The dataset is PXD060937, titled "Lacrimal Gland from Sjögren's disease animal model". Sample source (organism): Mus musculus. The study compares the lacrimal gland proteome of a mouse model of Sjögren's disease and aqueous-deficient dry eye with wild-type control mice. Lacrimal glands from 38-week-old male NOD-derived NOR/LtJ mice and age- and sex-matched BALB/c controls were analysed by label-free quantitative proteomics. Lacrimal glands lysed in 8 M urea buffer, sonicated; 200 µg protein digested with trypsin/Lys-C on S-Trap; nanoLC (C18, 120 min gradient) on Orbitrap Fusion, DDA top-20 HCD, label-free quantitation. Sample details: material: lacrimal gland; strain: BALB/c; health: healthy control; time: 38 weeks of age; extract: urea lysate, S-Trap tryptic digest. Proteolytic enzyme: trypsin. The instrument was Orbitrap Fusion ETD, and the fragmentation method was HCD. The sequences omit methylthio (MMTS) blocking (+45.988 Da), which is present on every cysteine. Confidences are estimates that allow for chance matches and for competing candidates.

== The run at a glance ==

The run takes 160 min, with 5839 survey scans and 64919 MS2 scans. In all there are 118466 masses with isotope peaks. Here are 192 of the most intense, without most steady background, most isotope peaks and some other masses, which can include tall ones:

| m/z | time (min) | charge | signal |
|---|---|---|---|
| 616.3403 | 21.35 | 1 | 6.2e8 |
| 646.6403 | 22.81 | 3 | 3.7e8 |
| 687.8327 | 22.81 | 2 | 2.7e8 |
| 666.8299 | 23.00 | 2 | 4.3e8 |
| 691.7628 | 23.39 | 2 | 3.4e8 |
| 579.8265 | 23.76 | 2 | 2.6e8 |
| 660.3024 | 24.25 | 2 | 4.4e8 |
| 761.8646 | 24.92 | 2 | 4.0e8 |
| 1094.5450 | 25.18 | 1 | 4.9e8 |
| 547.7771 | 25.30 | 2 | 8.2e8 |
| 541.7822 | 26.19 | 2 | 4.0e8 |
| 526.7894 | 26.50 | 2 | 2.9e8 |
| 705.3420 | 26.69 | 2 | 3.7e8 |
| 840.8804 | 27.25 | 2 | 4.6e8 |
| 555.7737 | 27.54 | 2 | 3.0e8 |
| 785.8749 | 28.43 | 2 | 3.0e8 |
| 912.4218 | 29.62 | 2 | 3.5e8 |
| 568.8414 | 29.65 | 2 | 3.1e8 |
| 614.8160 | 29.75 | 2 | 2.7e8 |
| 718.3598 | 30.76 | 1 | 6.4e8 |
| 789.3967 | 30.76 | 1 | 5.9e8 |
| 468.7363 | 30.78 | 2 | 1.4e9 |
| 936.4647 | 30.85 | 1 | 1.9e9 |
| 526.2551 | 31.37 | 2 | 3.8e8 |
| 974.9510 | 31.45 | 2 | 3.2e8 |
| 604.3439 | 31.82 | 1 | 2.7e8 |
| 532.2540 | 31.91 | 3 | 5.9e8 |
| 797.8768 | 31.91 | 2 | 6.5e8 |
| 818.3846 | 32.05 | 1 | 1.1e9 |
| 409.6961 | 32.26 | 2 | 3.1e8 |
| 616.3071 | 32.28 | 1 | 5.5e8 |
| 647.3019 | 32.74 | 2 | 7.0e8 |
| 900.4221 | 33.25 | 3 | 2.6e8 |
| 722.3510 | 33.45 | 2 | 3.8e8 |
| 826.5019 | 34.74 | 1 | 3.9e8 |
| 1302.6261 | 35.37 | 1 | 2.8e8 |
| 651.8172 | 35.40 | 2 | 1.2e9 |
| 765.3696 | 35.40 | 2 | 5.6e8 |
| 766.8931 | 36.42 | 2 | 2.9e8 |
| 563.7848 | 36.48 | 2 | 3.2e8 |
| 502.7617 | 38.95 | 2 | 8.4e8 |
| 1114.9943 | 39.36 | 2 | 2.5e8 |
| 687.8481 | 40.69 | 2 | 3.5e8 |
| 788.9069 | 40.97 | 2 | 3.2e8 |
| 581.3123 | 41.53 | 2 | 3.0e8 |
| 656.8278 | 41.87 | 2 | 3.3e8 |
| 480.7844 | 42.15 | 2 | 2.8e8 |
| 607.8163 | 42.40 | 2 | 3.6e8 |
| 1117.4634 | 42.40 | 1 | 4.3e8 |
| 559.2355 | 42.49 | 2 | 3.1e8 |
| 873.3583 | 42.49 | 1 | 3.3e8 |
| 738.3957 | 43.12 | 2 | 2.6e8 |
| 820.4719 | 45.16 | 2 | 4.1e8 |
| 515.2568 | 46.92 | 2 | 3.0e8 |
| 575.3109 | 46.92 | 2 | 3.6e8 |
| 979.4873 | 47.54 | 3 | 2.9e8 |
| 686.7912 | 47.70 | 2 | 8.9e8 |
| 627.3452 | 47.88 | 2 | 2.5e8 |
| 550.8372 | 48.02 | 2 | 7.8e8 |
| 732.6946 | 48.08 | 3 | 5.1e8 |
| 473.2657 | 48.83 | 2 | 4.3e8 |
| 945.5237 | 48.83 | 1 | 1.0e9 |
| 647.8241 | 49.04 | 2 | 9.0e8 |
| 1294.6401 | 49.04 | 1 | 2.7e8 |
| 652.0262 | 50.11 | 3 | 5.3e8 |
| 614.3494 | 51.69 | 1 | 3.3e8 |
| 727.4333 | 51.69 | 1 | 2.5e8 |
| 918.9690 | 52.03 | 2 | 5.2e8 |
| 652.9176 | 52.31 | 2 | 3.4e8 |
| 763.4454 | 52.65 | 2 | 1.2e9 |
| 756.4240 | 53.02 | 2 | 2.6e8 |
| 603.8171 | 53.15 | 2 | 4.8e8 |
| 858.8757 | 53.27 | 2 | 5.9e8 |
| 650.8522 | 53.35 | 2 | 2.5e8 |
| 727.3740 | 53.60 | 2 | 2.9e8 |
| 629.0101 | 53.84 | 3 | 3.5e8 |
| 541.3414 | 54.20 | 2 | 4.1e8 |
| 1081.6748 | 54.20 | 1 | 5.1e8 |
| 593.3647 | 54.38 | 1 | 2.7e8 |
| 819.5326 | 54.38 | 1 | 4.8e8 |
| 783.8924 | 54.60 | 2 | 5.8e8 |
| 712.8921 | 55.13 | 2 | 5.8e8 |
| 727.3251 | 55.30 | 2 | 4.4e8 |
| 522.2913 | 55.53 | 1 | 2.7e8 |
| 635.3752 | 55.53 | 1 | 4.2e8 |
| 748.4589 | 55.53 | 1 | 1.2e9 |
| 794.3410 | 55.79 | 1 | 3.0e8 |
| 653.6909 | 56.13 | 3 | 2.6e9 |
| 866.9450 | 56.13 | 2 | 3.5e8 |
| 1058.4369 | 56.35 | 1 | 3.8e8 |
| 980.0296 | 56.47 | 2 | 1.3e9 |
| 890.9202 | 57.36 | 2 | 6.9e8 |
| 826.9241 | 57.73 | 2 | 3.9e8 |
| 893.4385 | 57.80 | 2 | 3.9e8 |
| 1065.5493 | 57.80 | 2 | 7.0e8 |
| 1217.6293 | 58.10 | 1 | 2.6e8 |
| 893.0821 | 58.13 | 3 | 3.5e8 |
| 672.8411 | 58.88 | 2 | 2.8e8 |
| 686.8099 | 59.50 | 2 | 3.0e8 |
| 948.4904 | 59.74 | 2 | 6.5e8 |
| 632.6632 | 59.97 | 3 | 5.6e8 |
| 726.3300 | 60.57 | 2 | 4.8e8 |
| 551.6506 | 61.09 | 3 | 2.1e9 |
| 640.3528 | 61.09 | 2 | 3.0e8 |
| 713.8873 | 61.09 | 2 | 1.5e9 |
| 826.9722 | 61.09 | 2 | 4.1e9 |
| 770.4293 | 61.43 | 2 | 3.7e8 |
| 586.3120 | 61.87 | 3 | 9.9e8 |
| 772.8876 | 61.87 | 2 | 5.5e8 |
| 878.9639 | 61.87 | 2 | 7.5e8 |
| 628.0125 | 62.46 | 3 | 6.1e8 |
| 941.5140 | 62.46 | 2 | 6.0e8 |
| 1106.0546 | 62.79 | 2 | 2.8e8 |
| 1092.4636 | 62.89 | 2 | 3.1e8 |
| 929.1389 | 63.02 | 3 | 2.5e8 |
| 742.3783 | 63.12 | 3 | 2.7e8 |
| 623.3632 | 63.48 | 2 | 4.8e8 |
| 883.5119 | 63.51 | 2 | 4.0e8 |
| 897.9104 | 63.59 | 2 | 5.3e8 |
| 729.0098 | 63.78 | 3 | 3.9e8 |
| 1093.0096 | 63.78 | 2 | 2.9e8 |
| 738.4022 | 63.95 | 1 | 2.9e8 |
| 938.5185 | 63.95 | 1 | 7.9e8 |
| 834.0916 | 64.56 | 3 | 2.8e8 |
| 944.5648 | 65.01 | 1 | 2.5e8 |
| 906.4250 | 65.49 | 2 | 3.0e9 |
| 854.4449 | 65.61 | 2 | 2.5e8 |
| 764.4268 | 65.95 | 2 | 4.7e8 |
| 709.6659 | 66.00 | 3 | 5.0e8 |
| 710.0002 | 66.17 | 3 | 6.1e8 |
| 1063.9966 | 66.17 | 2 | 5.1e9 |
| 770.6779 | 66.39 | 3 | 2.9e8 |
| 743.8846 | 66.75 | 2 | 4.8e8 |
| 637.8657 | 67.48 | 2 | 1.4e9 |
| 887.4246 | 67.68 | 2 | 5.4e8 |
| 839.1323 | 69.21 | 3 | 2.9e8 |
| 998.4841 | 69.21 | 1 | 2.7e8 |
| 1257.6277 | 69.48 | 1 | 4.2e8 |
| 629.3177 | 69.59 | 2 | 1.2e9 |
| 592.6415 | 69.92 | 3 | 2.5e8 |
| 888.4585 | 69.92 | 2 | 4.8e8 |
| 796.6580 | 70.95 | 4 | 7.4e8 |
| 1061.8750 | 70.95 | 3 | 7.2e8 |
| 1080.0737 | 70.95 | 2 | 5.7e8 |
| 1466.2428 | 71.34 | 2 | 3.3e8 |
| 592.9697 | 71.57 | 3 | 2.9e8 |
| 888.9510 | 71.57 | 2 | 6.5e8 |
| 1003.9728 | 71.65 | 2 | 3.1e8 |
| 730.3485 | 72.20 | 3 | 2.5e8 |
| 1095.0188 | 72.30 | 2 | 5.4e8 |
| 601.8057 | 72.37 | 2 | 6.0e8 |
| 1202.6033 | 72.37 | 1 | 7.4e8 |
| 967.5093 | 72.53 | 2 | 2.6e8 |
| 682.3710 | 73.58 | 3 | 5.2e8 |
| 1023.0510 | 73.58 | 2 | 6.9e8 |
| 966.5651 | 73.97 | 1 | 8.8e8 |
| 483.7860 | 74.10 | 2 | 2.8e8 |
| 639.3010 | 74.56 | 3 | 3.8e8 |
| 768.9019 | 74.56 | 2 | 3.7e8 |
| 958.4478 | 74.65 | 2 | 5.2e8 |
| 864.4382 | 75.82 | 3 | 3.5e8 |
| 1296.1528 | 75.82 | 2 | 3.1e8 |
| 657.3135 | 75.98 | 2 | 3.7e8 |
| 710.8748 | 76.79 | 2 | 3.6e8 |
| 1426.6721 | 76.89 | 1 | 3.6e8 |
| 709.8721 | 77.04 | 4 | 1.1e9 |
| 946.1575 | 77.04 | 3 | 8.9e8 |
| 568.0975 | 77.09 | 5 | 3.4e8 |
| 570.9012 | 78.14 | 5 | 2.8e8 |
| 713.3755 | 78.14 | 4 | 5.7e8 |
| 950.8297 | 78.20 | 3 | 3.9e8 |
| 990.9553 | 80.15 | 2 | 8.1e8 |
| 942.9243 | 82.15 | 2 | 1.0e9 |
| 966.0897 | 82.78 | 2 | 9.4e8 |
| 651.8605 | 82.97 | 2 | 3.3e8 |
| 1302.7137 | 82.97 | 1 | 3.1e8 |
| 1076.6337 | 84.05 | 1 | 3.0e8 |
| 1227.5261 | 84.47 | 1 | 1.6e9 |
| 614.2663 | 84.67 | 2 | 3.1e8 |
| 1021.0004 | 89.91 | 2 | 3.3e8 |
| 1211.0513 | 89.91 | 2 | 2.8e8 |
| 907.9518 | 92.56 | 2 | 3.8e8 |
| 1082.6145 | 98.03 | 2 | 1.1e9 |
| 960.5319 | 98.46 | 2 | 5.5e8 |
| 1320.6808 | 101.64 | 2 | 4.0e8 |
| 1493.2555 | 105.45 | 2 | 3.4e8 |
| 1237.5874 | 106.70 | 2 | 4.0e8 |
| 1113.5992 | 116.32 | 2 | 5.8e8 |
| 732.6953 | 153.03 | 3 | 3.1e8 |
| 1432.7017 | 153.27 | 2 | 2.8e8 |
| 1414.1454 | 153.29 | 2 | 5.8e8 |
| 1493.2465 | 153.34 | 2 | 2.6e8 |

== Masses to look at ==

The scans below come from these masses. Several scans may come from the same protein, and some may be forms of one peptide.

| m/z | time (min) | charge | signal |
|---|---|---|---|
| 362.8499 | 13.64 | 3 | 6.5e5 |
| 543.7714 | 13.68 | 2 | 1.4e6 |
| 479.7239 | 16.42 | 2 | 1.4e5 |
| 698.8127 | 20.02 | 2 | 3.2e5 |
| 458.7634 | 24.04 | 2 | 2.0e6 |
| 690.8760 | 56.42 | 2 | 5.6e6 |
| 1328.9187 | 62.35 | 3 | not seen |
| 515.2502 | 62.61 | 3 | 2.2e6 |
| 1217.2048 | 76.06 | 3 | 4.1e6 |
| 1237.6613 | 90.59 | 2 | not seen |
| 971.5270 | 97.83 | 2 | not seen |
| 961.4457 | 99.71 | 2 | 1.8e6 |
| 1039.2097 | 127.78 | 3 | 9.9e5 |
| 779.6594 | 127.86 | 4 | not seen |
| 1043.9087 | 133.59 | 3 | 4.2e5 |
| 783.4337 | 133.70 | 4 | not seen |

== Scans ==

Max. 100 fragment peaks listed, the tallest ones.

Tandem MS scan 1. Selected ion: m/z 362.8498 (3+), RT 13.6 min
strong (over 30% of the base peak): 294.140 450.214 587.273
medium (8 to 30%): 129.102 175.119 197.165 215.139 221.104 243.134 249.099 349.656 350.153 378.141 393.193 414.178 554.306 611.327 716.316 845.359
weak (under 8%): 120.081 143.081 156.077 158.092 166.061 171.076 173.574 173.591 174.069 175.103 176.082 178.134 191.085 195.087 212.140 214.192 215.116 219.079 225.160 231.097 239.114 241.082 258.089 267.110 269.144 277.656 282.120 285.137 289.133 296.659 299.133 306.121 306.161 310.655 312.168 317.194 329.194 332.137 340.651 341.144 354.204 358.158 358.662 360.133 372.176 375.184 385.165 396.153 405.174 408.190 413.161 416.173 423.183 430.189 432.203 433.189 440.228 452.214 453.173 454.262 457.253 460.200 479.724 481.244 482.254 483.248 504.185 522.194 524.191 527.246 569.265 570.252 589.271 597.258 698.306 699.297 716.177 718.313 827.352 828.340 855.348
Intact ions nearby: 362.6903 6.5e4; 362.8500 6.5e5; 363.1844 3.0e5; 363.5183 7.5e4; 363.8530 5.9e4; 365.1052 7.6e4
First choice: KLEEHM[Oxidation]QR 50%; alternatively KLEEM[Oxidation]HQR 25%; alternatively something unlisted 25%
Peak annotations for the leading candidate: 450.21 = y3, 294.14 = y4++, 587.27 = y4, 175.12 = y1, 716.32 = y5, 845.36 = y6, 215.14 = LE-CO internal, 414.18 = y6-H2O++, 249.10 = EH-H2O internal, 243.13 = LE internal, 349.66 = y5-H2O++, 378.14 = EEH-H2O internal, 158.09 = y1-NH3, 433.19 = y3-NH3, 432.20 = y3-H2O, 267.11 = EH internal, 698.31 = y5-H2O, 699.30 = y5-NH3, 358.66 = y5++, 827.35 = y6-H2O, 423.18 = y6++, 483.25 = b4-NH3, 354.20 = b3-NH3, 570.25 = y4-NH3, 396.15 = EEH internal, 239.11 = EH-CO internal, 225.16 = b2-NH3, 479.72 = y7++, 828.34 = y6-NH3, 413.16 = HM[Oxidation]Q internal, 569.27 = y4-H2O, 310.66 = b5-NH3++, 372.18 = LEE internal, 214.19 = a2

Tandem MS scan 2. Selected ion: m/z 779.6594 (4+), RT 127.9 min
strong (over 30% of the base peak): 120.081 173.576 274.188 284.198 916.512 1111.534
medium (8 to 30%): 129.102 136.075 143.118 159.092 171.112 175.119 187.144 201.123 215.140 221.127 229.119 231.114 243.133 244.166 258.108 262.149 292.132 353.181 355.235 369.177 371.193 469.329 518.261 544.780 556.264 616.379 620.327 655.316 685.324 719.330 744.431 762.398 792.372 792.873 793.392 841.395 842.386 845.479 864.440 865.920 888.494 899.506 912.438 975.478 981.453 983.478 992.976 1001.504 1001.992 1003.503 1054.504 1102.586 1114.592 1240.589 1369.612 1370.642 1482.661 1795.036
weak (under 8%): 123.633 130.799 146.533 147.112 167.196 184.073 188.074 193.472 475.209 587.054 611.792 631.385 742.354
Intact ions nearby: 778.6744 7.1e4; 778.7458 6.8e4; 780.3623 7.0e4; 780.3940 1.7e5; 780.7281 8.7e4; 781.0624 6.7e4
First choice: GLLAIYQELLGLTFTLEEGAAAWHEDVR 99%
Protein: Thimet oligopeptidase (Thop1, Q8C1A5)
Peak annotations: 274.19 = y2, 284.20 = b3, 120.08 = immonium F, 1111.53 = y10, 983.48 = y8, 136.08 = immonium Y, 1240.59 = y11, 912.44 = y7, 655.32 = y5, 355.24 = b4, 841.40 = y6, 518.26 = y4, 1369.61 = y12, 1054.50 = y9, 143.12 = a2, 865.92 = y15++, 556.26 = y10++, 888.49 = b8, 175.12 = y1, 371.19 = QEL internal, 992.98 = y18-NH3++, 1001.50 = y18++, 171.11 = b2, 292.13 = YQ internal, 1114.59 = y20++, 187.14 = LT-CO internal, 792.87 = y14++ iso1, 159.09 = immonium W, 353.18 = QEL-H2O internal, 215.14 = LT internal, 792.37 = y14++, 258.11 = QE internal, 243.13 = EL internal, 611.79 = y11-H2O++, 631.39 = b6

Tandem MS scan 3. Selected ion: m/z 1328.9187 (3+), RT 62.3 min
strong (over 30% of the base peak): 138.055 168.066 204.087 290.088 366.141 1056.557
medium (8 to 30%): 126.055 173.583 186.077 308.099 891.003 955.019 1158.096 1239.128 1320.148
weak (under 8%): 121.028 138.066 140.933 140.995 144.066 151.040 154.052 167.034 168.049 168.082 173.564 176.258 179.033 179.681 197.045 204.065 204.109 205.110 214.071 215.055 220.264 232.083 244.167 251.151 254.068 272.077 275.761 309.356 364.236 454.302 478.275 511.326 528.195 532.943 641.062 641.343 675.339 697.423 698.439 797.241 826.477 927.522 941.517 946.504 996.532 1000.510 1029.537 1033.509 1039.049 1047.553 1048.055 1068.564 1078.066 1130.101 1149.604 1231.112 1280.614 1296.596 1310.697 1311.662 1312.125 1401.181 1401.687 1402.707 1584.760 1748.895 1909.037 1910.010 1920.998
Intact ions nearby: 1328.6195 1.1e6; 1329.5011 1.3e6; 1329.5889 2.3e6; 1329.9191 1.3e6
First choice: LHINYNN[Glycan:HexNAc4Hex4NeuGc2]LTESVGPLPK at M+1 90%
Protein: Lumican (Lum, P51885)
Peak annotations: 204.09 = HexNAc, 138.06 = HexNAc fragment, 366.14 = HexHexNAc, 168.07 = HexNAc-2H2O, 1056.56 = Y1++, 290.09 = NeuGc-H2O, 186.08 = HexNAc-H2O, 955.02 = Y0++, 1158.10 = Y2++, 1239.13 = Y3++, 1320.15 = Y4++, 308.10 = NeuGc, 251.15 = b2, 511.33 = y5, 244.17 = y2, 528.20 = Hex2HexNAc, 1401.69 = Y5++ iso1, 144.07 = HexNAc fragment, 364.24 = b3, 927.52 = y9, 697.42 = y7, 1909.04 = Y0, 641.34 = b5, 826.48 = y8, 478.28 = b4, 454.30 = y4, 1401.18 = Y5++

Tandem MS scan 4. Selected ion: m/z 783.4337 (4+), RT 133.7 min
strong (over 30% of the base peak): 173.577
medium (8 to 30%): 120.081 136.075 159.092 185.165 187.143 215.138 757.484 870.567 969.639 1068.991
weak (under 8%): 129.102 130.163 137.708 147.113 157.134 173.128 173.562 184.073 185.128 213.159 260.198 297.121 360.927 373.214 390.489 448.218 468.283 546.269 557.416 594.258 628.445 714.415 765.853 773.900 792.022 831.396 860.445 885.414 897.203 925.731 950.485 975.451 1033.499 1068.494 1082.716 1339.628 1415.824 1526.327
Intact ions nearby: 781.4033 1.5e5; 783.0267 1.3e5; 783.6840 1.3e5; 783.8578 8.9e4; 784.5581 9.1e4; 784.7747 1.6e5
First choice: TLASIIDLFNQAAGDAISDMLVIEAILALK at M+1 90%
Protein: Phosphoacetylglucosamine mutase (Pgm3, Q9CYR6)
Peak annotations: 870.57 = y8, 120.08 = immonium F, 187.14 = a2, 757.48 = y7, 969.64 = y9, 215.14 = b2, 1415.82 = y13, 468.28 = b5-H2O, 147.11 = y1, 129.10 = y1-H2O, 1082.72 = y10, 628.45 = y6, 260.20 = y2, 714.42 = b7, 373.21 = b4

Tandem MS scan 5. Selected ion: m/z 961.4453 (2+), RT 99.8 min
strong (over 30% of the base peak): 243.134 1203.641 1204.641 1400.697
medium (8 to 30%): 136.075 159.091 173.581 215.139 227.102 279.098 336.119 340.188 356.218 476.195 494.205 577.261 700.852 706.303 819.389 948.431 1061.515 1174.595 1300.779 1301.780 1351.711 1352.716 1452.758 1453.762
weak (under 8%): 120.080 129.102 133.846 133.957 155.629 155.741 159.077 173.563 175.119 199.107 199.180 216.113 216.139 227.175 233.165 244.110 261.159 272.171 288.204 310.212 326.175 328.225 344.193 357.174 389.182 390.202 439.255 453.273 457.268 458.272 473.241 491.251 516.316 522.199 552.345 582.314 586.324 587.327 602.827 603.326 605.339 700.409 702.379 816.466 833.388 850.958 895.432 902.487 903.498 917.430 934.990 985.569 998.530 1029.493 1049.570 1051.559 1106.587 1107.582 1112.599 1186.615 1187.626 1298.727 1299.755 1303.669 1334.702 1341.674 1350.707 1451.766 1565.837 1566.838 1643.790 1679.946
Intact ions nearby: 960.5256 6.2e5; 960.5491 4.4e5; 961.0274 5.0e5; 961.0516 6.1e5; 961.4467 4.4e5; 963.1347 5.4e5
First choice: YDGWPELLELEGCVPR 99%
Protein: Protein FAM3D (Fam3d, P97805)
Peak annotations: 1400.70 = y12, 159.09 = immonium W, 948.43 = y8, 336.12 = b3, 1061.52 = y9, 494.21 = a4, 356.22 = ELL internal, 1174.60 = y10, 577.26 = y5, 819.39 = y7, 706.30 = y6, 340.19 = PEL internal, 279.10 = b2, 136.08 = immonium Y, 700.85 = y12++, 175.12 = y1, 272.17 = y2, 522.20 = b4, 582.31 = PELLE internal, 453.27 = PELL internal, 1643.79 = y14

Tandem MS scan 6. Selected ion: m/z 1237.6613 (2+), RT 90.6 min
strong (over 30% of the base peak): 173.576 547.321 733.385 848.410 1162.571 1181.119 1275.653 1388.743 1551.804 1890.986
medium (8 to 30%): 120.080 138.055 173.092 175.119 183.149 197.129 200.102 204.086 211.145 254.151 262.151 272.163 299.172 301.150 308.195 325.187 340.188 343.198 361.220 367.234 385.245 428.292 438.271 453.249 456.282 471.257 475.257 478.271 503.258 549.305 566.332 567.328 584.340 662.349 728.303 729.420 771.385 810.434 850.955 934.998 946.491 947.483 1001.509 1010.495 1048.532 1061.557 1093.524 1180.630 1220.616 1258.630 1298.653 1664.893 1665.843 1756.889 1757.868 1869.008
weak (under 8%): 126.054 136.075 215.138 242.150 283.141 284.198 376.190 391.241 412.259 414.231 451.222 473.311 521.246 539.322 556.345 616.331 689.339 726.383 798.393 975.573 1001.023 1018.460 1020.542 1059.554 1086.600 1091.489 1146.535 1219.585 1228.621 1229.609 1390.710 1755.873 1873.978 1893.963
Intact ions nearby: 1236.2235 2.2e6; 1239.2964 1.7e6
First choice: LGLTAQPELYLLNTVDADSVVSR 99%
Protein: Natural resistance-associated macrophage protein 2 (Slc11a2, P49282)
Peak annotations: 1890.99 = y17, 1162.57 = y11, 1388.74 = y13, 1275.65 = y12, 733.39 = y7, 547.32 = y5, 1551.80 = y14, 1181.12 = y22++, 848.41 = y8, 584.34 = b6, 1048.53 = y10, 566.33 = b6-H2O, 438.27 = b5-H2O, 947.48 = y9, 343.20 = GLTA internal, 456.28 = b5, 385.25 = b4, 175.12 = y1, 340.19 = PEL internal, 301.15 = TAQ internal, 367.23 = b4-H2O, 1664.89 = y15, 254.15 = GLT-H2O internal, 1001.51 = y18-NH3++, 272.16 = GLT internal, 361.22 = y3, 729.42 = PELYLL internal, 197.13 = LT-H2O internal, 200.10 = AQ internal, 810.43 = b8, 173.09 = TA internal, 662.35 = y6, 1258.63 = y12-NH3, 262.15 = y2, 136.08 = immonium Y, 556.35 = a6, 283.14 = TAQ-H2O internal, 1001.02 = y18-H2O++, 616.33 = PELYL internal, 284.20 = b3, 1873.98 = y17-NH3, 215.14 = LT internal

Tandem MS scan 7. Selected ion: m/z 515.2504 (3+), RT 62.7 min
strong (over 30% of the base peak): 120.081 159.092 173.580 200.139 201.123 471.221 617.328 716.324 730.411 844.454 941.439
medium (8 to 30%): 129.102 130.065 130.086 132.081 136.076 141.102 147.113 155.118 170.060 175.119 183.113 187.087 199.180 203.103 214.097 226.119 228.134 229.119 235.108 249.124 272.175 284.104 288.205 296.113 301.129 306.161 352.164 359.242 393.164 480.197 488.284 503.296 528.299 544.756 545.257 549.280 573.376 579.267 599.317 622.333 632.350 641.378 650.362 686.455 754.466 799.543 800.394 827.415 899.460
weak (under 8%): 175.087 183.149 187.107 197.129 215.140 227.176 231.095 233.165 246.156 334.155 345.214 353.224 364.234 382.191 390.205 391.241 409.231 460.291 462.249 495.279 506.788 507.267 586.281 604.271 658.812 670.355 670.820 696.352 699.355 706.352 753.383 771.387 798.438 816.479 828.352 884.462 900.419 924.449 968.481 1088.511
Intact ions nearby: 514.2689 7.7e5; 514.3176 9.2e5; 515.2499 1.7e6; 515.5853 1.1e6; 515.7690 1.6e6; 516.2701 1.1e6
First choice: NILDFPQHVSPCK 99%
Protein: Thimet oligopeptidase (Thop1, Q8C1A5)
Peak annotations: 200.14 = a2, 120.08 = immonium F, 941.44 = y8, 716.32 = y6, 471.22 = y8++, 480.20 = y4, 129.10 = y1-H2O, 147.11 = y1, 393.16 = y3, 130.09 = y1-NH3, 549.28 = PQHVS internal, 228.13 = b2, 545.26 = y9++ iso1, 544.76 = y9++, 579.27 = y5, 296.11 = y2, 658.81 = y11++, 706.35 = y12-H2O++, 1088.51 = y9, 586.28 = b5-NH3, 462.25 = PQHV internal

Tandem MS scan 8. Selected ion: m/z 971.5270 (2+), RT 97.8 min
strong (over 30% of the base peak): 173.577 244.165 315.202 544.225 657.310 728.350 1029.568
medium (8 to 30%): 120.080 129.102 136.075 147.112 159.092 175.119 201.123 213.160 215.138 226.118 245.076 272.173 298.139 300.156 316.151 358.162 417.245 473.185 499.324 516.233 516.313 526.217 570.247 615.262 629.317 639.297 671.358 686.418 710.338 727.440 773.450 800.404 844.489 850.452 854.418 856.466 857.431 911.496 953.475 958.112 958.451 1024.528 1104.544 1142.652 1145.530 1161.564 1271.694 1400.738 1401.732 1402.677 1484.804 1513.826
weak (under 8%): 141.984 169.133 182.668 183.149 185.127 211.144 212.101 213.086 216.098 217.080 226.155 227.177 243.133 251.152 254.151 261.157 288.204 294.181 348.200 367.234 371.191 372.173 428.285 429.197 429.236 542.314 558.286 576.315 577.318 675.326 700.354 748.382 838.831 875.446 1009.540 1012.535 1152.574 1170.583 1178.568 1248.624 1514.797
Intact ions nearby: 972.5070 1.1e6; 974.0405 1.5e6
First choice: DTVLLEELGQASGLVLER 99%
Protein: Methyltransferase-like 26 (Mettl26, Q9DCS2)
Peak annotations: 1029.57 = y10, 844.49 = y8, 773.45 = y7, 1142.65 = y11, 1271.69 = y12, 1401.73 = y13 iso1, 1400.74 = y13, 175.12 = y1, 298.14 = b3-H2O, 316.15 = b3, 417.25 = y3, 516.31 = y4, 300.16 = ELG internal, 1513.83 = y14, 686.42 = y6, 800.40 = b7, 671.36 = b6, 1012.54 = y10-NH3, 542.31 = b5, 1152.57 = b11-NH3, 216.10 = ASG internal, 429.24 = b4, 217.08 = b2, 429.20 = EELG internal, 372.17 = LEE internal

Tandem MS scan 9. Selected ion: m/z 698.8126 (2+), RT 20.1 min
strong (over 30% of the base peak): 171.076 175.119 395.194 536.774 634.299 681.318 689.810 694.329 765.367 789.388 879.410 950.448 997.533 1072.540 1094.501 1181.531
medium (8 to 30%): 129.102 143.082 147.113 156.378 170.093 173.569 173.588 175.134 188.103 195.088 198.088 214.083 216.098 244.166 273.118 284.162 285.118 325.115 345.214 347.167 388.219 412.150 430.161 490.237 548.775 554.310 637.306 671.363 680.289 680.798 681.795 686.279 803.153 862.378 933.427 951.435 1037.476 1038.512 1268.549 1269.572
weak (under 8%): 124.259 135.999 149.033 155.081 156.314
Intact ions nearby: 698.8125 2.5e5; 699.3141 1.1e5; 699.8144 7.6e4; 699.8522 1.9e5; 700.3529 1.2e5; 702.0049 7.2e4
First choice: QSSGSANAGFNSNR 99%
Protein: ATP-dependent RNA helicase DDX3Y (Ddx3y, Q62095)
Peak annotations: 689.81 = precursor-H2O++, 694.33 = y6, 879.41 = y8, 765.37 = y7, 1181.53 = y12, 950.45 = y9, 175.12 = y1, 1094.50 = y11, 637.31 = y5, 198.09 = b2-H2O, 1268.55 = y13, 686.28 = b8-NH3, 862.38 = y8-NH3, 1037.48 = y10, 490.24 = y4, 273.12 = SAN internal, 430.16 = b5-NH3, 216.10 = b2, 933.43 = y9-NH3, 285.12 = b3-H2O, 188.10 = a2

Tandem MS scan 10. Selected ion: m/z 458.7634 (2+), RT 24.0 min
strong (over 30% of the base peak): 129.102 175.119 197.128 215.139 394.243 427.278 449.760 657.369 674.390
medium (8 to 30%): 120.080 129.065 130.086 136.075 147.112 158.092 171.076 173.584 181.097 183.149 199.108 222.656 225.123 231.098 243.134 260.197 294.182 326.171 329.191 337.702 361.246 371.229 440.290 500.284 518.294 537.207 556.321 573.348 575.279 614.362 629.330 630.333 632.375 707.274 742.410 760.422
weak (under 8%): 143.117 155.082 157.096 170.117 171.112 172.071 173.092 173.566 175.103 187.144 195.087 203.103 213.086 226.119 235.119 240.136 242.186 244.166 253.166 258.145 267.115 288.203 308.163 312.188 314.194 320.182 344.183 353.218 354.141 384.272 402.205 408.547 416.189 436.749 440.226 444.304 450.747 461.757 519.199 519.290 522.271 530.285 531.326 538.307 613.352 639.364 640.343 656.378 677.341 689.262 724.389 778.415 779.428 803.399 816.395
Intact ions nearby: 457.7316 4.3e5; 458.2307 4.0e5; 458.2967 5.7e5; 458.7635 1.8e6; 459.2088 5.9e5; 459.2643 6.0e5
First choice: no peptide assigned

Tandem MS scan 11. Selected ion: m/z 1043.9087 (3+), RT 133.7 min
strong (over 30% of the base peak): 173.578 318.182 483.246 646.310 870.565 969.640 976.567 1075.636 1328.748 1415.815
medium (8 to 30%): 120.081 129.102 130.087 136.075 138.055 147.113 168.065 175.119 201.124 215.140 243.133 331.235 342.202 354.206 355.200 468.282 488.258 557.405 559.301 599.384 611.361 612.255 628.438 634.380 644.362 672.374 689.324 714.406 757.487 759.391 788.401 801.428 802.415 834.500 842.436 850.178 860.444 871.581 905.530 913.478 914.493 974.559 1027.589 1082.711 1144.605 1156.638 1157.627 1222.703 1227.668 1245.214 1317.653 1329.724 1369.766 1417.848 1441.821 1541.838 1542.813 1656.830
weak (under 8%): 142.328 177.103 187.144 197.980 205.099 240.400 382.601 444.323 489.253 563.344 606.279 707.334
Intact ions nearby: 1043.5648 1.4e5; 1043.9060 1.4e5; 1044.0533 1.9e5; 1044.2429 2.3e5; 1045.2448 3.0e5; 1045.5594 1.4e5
First choice: TLASIIDLFNQAAGDAISDMLVIEAILALK 90%
Protein: Phosphoacetylglucosamine mutase (Pgm3, Q9CYR6)
Peak annotations: 969.64 = y9, 1415.82 = y13, 870.57 = y8, 757.49 = y7, 468.28 = b5-H2O, 120.08 = immonium F, 628.44 = y6, 1082.71 = y10, 331.24 = y3, 215.14 = b2, 355.20 = b4-H2O, 130.09 = y1-NH3, 342.20 = IID internal, 557.41 = y5, 974.56 = b9, 147.11 = y1, 714.41 = b7, 129.10 = y1-H2O, 599.38 = b6, 187.14 = a2, 444.32 = y4

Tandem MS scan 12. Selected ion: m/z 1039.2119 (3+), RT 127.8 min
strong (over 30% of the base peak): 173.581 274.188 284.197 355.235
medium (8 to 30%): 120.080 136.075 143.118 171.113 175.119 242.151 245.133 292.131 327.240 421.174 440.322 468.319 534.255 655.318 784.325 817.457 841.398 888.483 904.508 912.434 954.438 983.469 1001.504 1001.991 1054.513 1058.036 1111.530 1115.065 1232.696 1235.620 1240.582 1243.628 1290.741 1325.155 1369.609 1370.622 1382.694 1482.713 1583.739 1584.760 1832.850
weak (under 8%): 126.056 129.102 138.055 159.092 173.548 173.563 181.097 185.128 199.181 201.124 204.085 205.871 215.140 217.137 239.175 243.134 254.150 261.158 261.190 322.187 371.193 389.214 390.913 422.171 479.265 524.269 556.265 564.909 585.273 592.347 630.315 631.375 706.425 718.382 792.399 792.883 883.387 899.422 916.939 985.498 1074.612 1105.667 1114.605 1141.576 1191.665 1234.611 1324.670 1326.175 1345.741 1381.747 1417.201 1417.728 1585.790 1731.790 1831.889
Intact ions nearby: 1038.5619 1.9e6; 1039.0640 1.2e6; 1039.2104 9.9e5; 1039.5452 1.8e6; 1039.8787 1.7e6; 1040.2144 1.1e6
The same neutral mass as scan 2, in a different charge state and at about the same time. Shared peaks include scan 2's y7, y8, y9, y10, y10++, y11, y12 and y18++.
First choice: GLLAIYQELLGLTFTLEEGAAAWHEDVR 99%
Protein: Thimet oligopeptidase (Thop1, Q8C1A5)
Peak annotations: 284.20 = b3, 355.24 = b4, 274.19 = y2, 841.40 = y6, 1111.53 = y10, 1240.58 = y11, 655.32 = y5, 983.47 = y8, 1370.62 = y12 iso1, 1001.50 = y18++, 327.24 = a4, 1369.61 = y12, 912.43 = y7, 1482.71 = y13, 1054.51 = y9, 120.08 = immonium F, 136.08 = immonium Y, 440.32 = a5, 1058.04 = y19++, 888.48 = b8, 421.17 = YQE internal, 143.12 = a2, 1583.74 = y14, 534.26 = IYQE internal, 468.32 = b5, 171.11 = b2, 175.12 = y1, 1324.67 = y23++, 1831.89 = y16, 371.19 = QEL internal, 159.09 = immonium W, 1234.61 = y22-NH3++, 631.38 = b6, 389.21 = y3, 556.27 = y10++

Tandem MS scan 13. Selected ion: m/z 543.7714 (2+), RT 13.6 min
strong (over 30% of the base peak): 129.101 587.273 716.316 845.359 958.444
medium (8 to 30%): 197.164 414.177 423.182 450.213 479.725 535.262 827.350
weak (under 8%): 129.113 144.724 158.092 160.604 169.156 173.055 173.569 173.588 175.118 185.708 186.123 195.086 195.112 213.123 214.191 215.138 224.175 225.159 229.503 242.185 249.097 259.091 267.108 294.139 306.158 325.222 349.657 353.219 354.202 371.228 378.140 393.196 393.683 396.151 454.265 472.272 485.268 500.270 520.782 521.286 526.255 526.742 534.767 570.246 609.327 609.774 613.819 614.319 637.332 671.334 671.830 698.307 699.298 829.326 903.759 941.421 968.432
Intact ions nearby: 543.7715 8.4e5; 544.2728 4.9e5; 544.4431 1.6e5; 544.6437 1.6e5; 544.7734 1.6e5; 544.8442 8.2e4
First choice: KLEEHM[Oxidation]QR 35%; alternatively KLEEM[Oxidation]HQR 35%; alternatively something unlisted 30%
Peak annotations for the leading candidate: 845.36 = y6, 958.44 = y7, 587.27 = y4, 716.32 = y5, 450.21 = y3, 535.26 = precursor-NH3++, 479.73 = y7++, 414.18 = y6-H2O++, 827.35 = y6-H2O, 423.18 = y6++, 175.12 = y1, 534.77 = precursor-H2O++, 294.14 = y4++, 396.15 = EEH internal, 371.23 = b3, 698.31 = y5-H2O, 224.18 = b2-H2O, 242.19 = b2, 637.33 = b5, 214.19 = a2, 500.27 = b4, 225.16 = b2-NH3, 570.25 = y4-NH3, 353.22 = b3-H2O, 267.11 = EH internal, 378.14 = EEH-H2O internal, 941.42 = y7-NH3, 349.66 = y5-H2O++, 354.20 = b3-NH3, 129.11 = immonium R, 249.10 = EH-H2O internal, 259.09 = EE internal, 158.09 = y1-NH3

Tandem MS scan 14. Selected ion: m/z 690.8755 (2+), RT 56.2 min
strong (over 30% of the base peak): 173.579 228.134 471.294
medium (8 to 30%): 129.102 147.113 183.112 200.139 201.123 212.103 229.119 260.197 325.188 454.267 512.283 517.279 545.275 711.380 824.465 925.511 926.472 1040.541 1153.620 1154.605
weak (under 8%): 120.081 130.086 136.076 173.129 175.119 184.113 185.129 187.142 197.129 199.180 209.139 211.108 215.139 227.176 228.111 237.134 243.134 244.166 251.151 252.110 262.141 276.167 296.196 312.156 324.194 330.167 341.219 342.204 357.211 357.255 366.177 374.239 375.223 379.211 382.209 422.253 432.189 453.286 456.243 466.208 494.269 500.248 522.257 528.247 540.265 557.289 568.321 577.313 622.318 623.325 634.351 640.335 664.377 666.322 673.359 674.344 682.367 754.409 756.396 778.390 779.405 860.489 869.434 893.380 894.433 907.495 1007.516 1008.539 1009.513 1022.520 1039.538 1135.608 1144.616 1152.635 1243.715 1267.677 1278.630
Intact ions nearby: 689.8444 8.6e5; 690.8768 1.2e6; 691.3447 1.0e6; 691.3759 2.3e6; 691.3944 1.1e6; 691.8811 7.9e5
First choice: LNLDTLAQHLDK 99%
Protein: sn-1-specific diacylglycerol lipase ABHD11 (Abhd11, Q8K4F5)
Peak annotations: 228.13 = b2, 1040.54 = y9, 711.38 = y6, 1153.62 = y10, 925.51 = y8, 512.28 = y4, 824.47 = y7, 147.11 = y1, 129.10 = y1-H2O, 200.14 = a2, 211.11 = b2-NH3, 682.37 = precursor-NH3++, 262.14 = y2, 130.09 = y1-NH3, 623.33 = y5-NH3, 330.17 = LDT internal, 1022.52 = y9-H2O, 577.31 = y10++, 640.34 = y5, 1267.68 = y11, 557.29 = b5, 357.21 = y3-H2O, 312.16 = LDT-H2O internal, 540.27 = b5-NH3, 341.22 = b3, 324.19 = b3-NH3, 494.27 = y4-H2O, 375.22 = y3, 366.18 = HLD internal, 1135.61 = y10-H2O, 907.50 = y8-H2O, 379.21 = QHL internal, 456.24 = b4

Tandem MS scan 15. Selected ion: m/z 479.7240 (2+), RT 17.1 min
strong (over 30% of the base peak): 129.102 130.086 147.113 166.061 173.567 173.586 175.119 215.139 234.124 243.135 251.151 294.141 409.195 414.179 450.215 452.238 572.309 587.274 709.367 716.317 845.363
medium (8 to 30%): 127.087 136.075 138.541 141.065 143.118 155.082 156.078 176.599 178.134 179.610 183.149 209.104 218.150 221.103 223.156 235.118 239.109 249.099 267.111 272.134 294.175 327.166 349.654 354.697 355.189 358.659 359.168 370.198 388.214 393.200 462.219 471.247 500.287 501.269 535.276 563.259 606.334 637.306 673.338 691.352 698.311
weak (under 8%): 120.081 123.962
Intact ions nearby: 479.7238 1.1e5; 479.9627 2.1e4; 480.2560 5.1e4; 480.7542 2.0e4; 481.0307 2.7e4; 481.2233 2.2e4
First choice: IEEHGSMR 85%; alternatively something unlisted 15%
Protein: Major urinary protein 4 (Mup4, P11590) (or a close relative)
Peak annotations: 450.22 = y4, 587.27 = y5, 716.32 = y6, 845.36 = y7, 294.14 = y5++, 414.18 = y7-H2O++, 175.12 = y1, 215.14 = a2, 243.14 = b2, 349.65 = y6-H2O++, 358.66 = y6++, 698.31 = y6-H2O

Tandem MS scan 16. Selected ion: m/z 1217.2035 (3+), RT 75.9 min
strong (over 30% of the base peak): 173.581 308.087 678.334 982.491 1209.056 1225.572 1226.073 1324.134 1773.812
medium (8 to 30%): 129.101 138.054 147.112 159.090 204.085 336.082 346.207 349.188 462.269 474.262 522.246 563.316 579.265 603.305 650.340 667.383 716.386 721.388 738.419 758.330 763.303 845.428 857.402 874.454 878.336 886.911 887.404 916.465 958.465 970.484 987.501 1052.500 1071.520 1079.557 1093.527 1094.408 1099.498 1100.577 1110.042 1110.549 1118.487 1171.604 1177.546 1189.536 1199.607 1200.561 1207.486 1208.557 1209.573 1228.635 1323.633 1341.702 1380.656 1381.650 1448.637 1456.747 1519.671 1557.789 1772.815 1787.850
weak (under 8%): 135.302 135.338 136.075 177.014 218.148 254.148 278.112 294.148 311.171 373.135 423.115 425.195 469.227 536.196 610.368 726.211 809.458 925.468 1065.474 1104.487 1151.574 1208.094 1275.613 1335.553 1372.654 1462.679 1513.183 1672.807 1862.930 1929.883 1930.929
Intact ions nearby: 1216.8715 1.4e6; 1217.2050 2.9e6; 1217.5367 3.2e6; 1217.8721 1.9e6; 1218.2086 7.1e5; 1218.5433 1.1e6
First choice: CWSSDTYNPVPGVMHGVPSSN[Deamidated]NYQGGFGTTLMAK 50%; alternatively CWSSDTYNPVPGVMHGVPSSNN[Deamidated]YQGGFGTTLMAK 40%
Protein: 3-hydroxyisobutyrate dehydrogenase, mitochondrial (Hibadh, Q99L13)
Peak annotations for the leading candidate: 1226.07 = y24++, 1324.13 = y26++, 982.49 = y10, 1773.81 = y17, 308.09 = a2, 336.08 = b2, 721.39 = y7, 1110.55 = y11, 349.19 = y3, 579.27 = PGVMHG internal, 522.25 = PGVMH internal, 887.40 = y17++, 1177.55 = y23++, 147.11 = y1, 129.10 = y1-H2O, 563.32 = y5, 1093.53 = y11-NH3, 462.27 = y4, 159.09 = immonium W, 1099.50 = y21++, 423.12 = b3, 254.15 = VPG internal, 925.47 = y9, 425.20 = GVMH internal, 218.15 = y2, 1929.88 = y19, 1462.68 = y28++, 311.17 = NPV internal, 1513.18 = y29++, 1275.61 = y25++, 726.21 = b6, 1372.65 = y27-NH3++, 136.08 = immonium Y

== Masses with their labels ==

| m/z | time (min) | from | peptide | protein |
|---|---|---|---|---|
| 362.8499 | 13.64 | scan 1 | KLEEHM[Oxidation]QR (only a guess) | - |
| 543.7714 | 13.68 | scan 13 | KLEEHM[Oxidation]QR (only a guess) | - |
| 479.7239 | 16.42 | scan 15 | IEEHGSMR | Mup4 (or a close relative) |
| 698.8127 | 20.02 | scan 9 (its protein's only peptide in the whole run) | QSSGSANAGFNSNR | Ddx3y (rests on one peptide) |
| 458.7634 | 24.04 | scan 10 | unlabelled | - |
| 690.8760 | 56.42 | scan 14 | LNLDTLAQHLDK | Abhd11 |
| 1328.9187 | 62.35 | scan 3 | LHINYNN[Glycan:HexNAc4Hex4NeuGc2]LTESVGPLPK at M+1 | Lum |
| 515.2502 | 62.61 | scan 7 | NILDFPQHVSPCK | Thop1 |
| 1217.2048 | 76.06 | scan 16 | CWSSDTYNPVPGVMHGVPSSN[Deamidated]NYQGGFGTTLMAK (site uncertain) | Hibadh |
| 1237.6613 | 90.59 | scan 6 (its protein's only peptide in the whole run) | LGLTAQPELYLLNTVDADSVVSR | Slc11a2 (rests on one peptide) |
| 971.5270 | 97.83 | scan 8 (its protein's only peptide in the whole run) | DTVLLEELGQASGLVLER | Mettl26 (rests on one peptide) |
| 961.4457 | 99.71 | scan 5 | YDGWPELLELEGCVPR | Fam3d |
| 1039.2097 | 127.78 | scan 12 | GLLAIYQELLGLTFTLEEGAAAWHEDVR | Thop1 |
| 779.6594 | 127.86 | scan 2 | GLLAIYQELLGLTFTLEEGAAAWHEDVR | Thop1 |
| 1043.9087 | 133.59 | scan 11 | TLASIIDLFNQAAGDAISDMLVIEAILALK | Pgm3 |
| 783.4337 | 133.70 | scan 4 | TLASIIDLFNQAAGDAISDMLVIEAILALK at M+1 | Pgm3 |

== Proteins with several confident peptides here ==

- Scans 2, 7 and 12: 2 peptides of Thimet oligopeptidase (Thop1, Q8C1A5). These scans cover residues 80-92 and 368-395 of its 687 residues.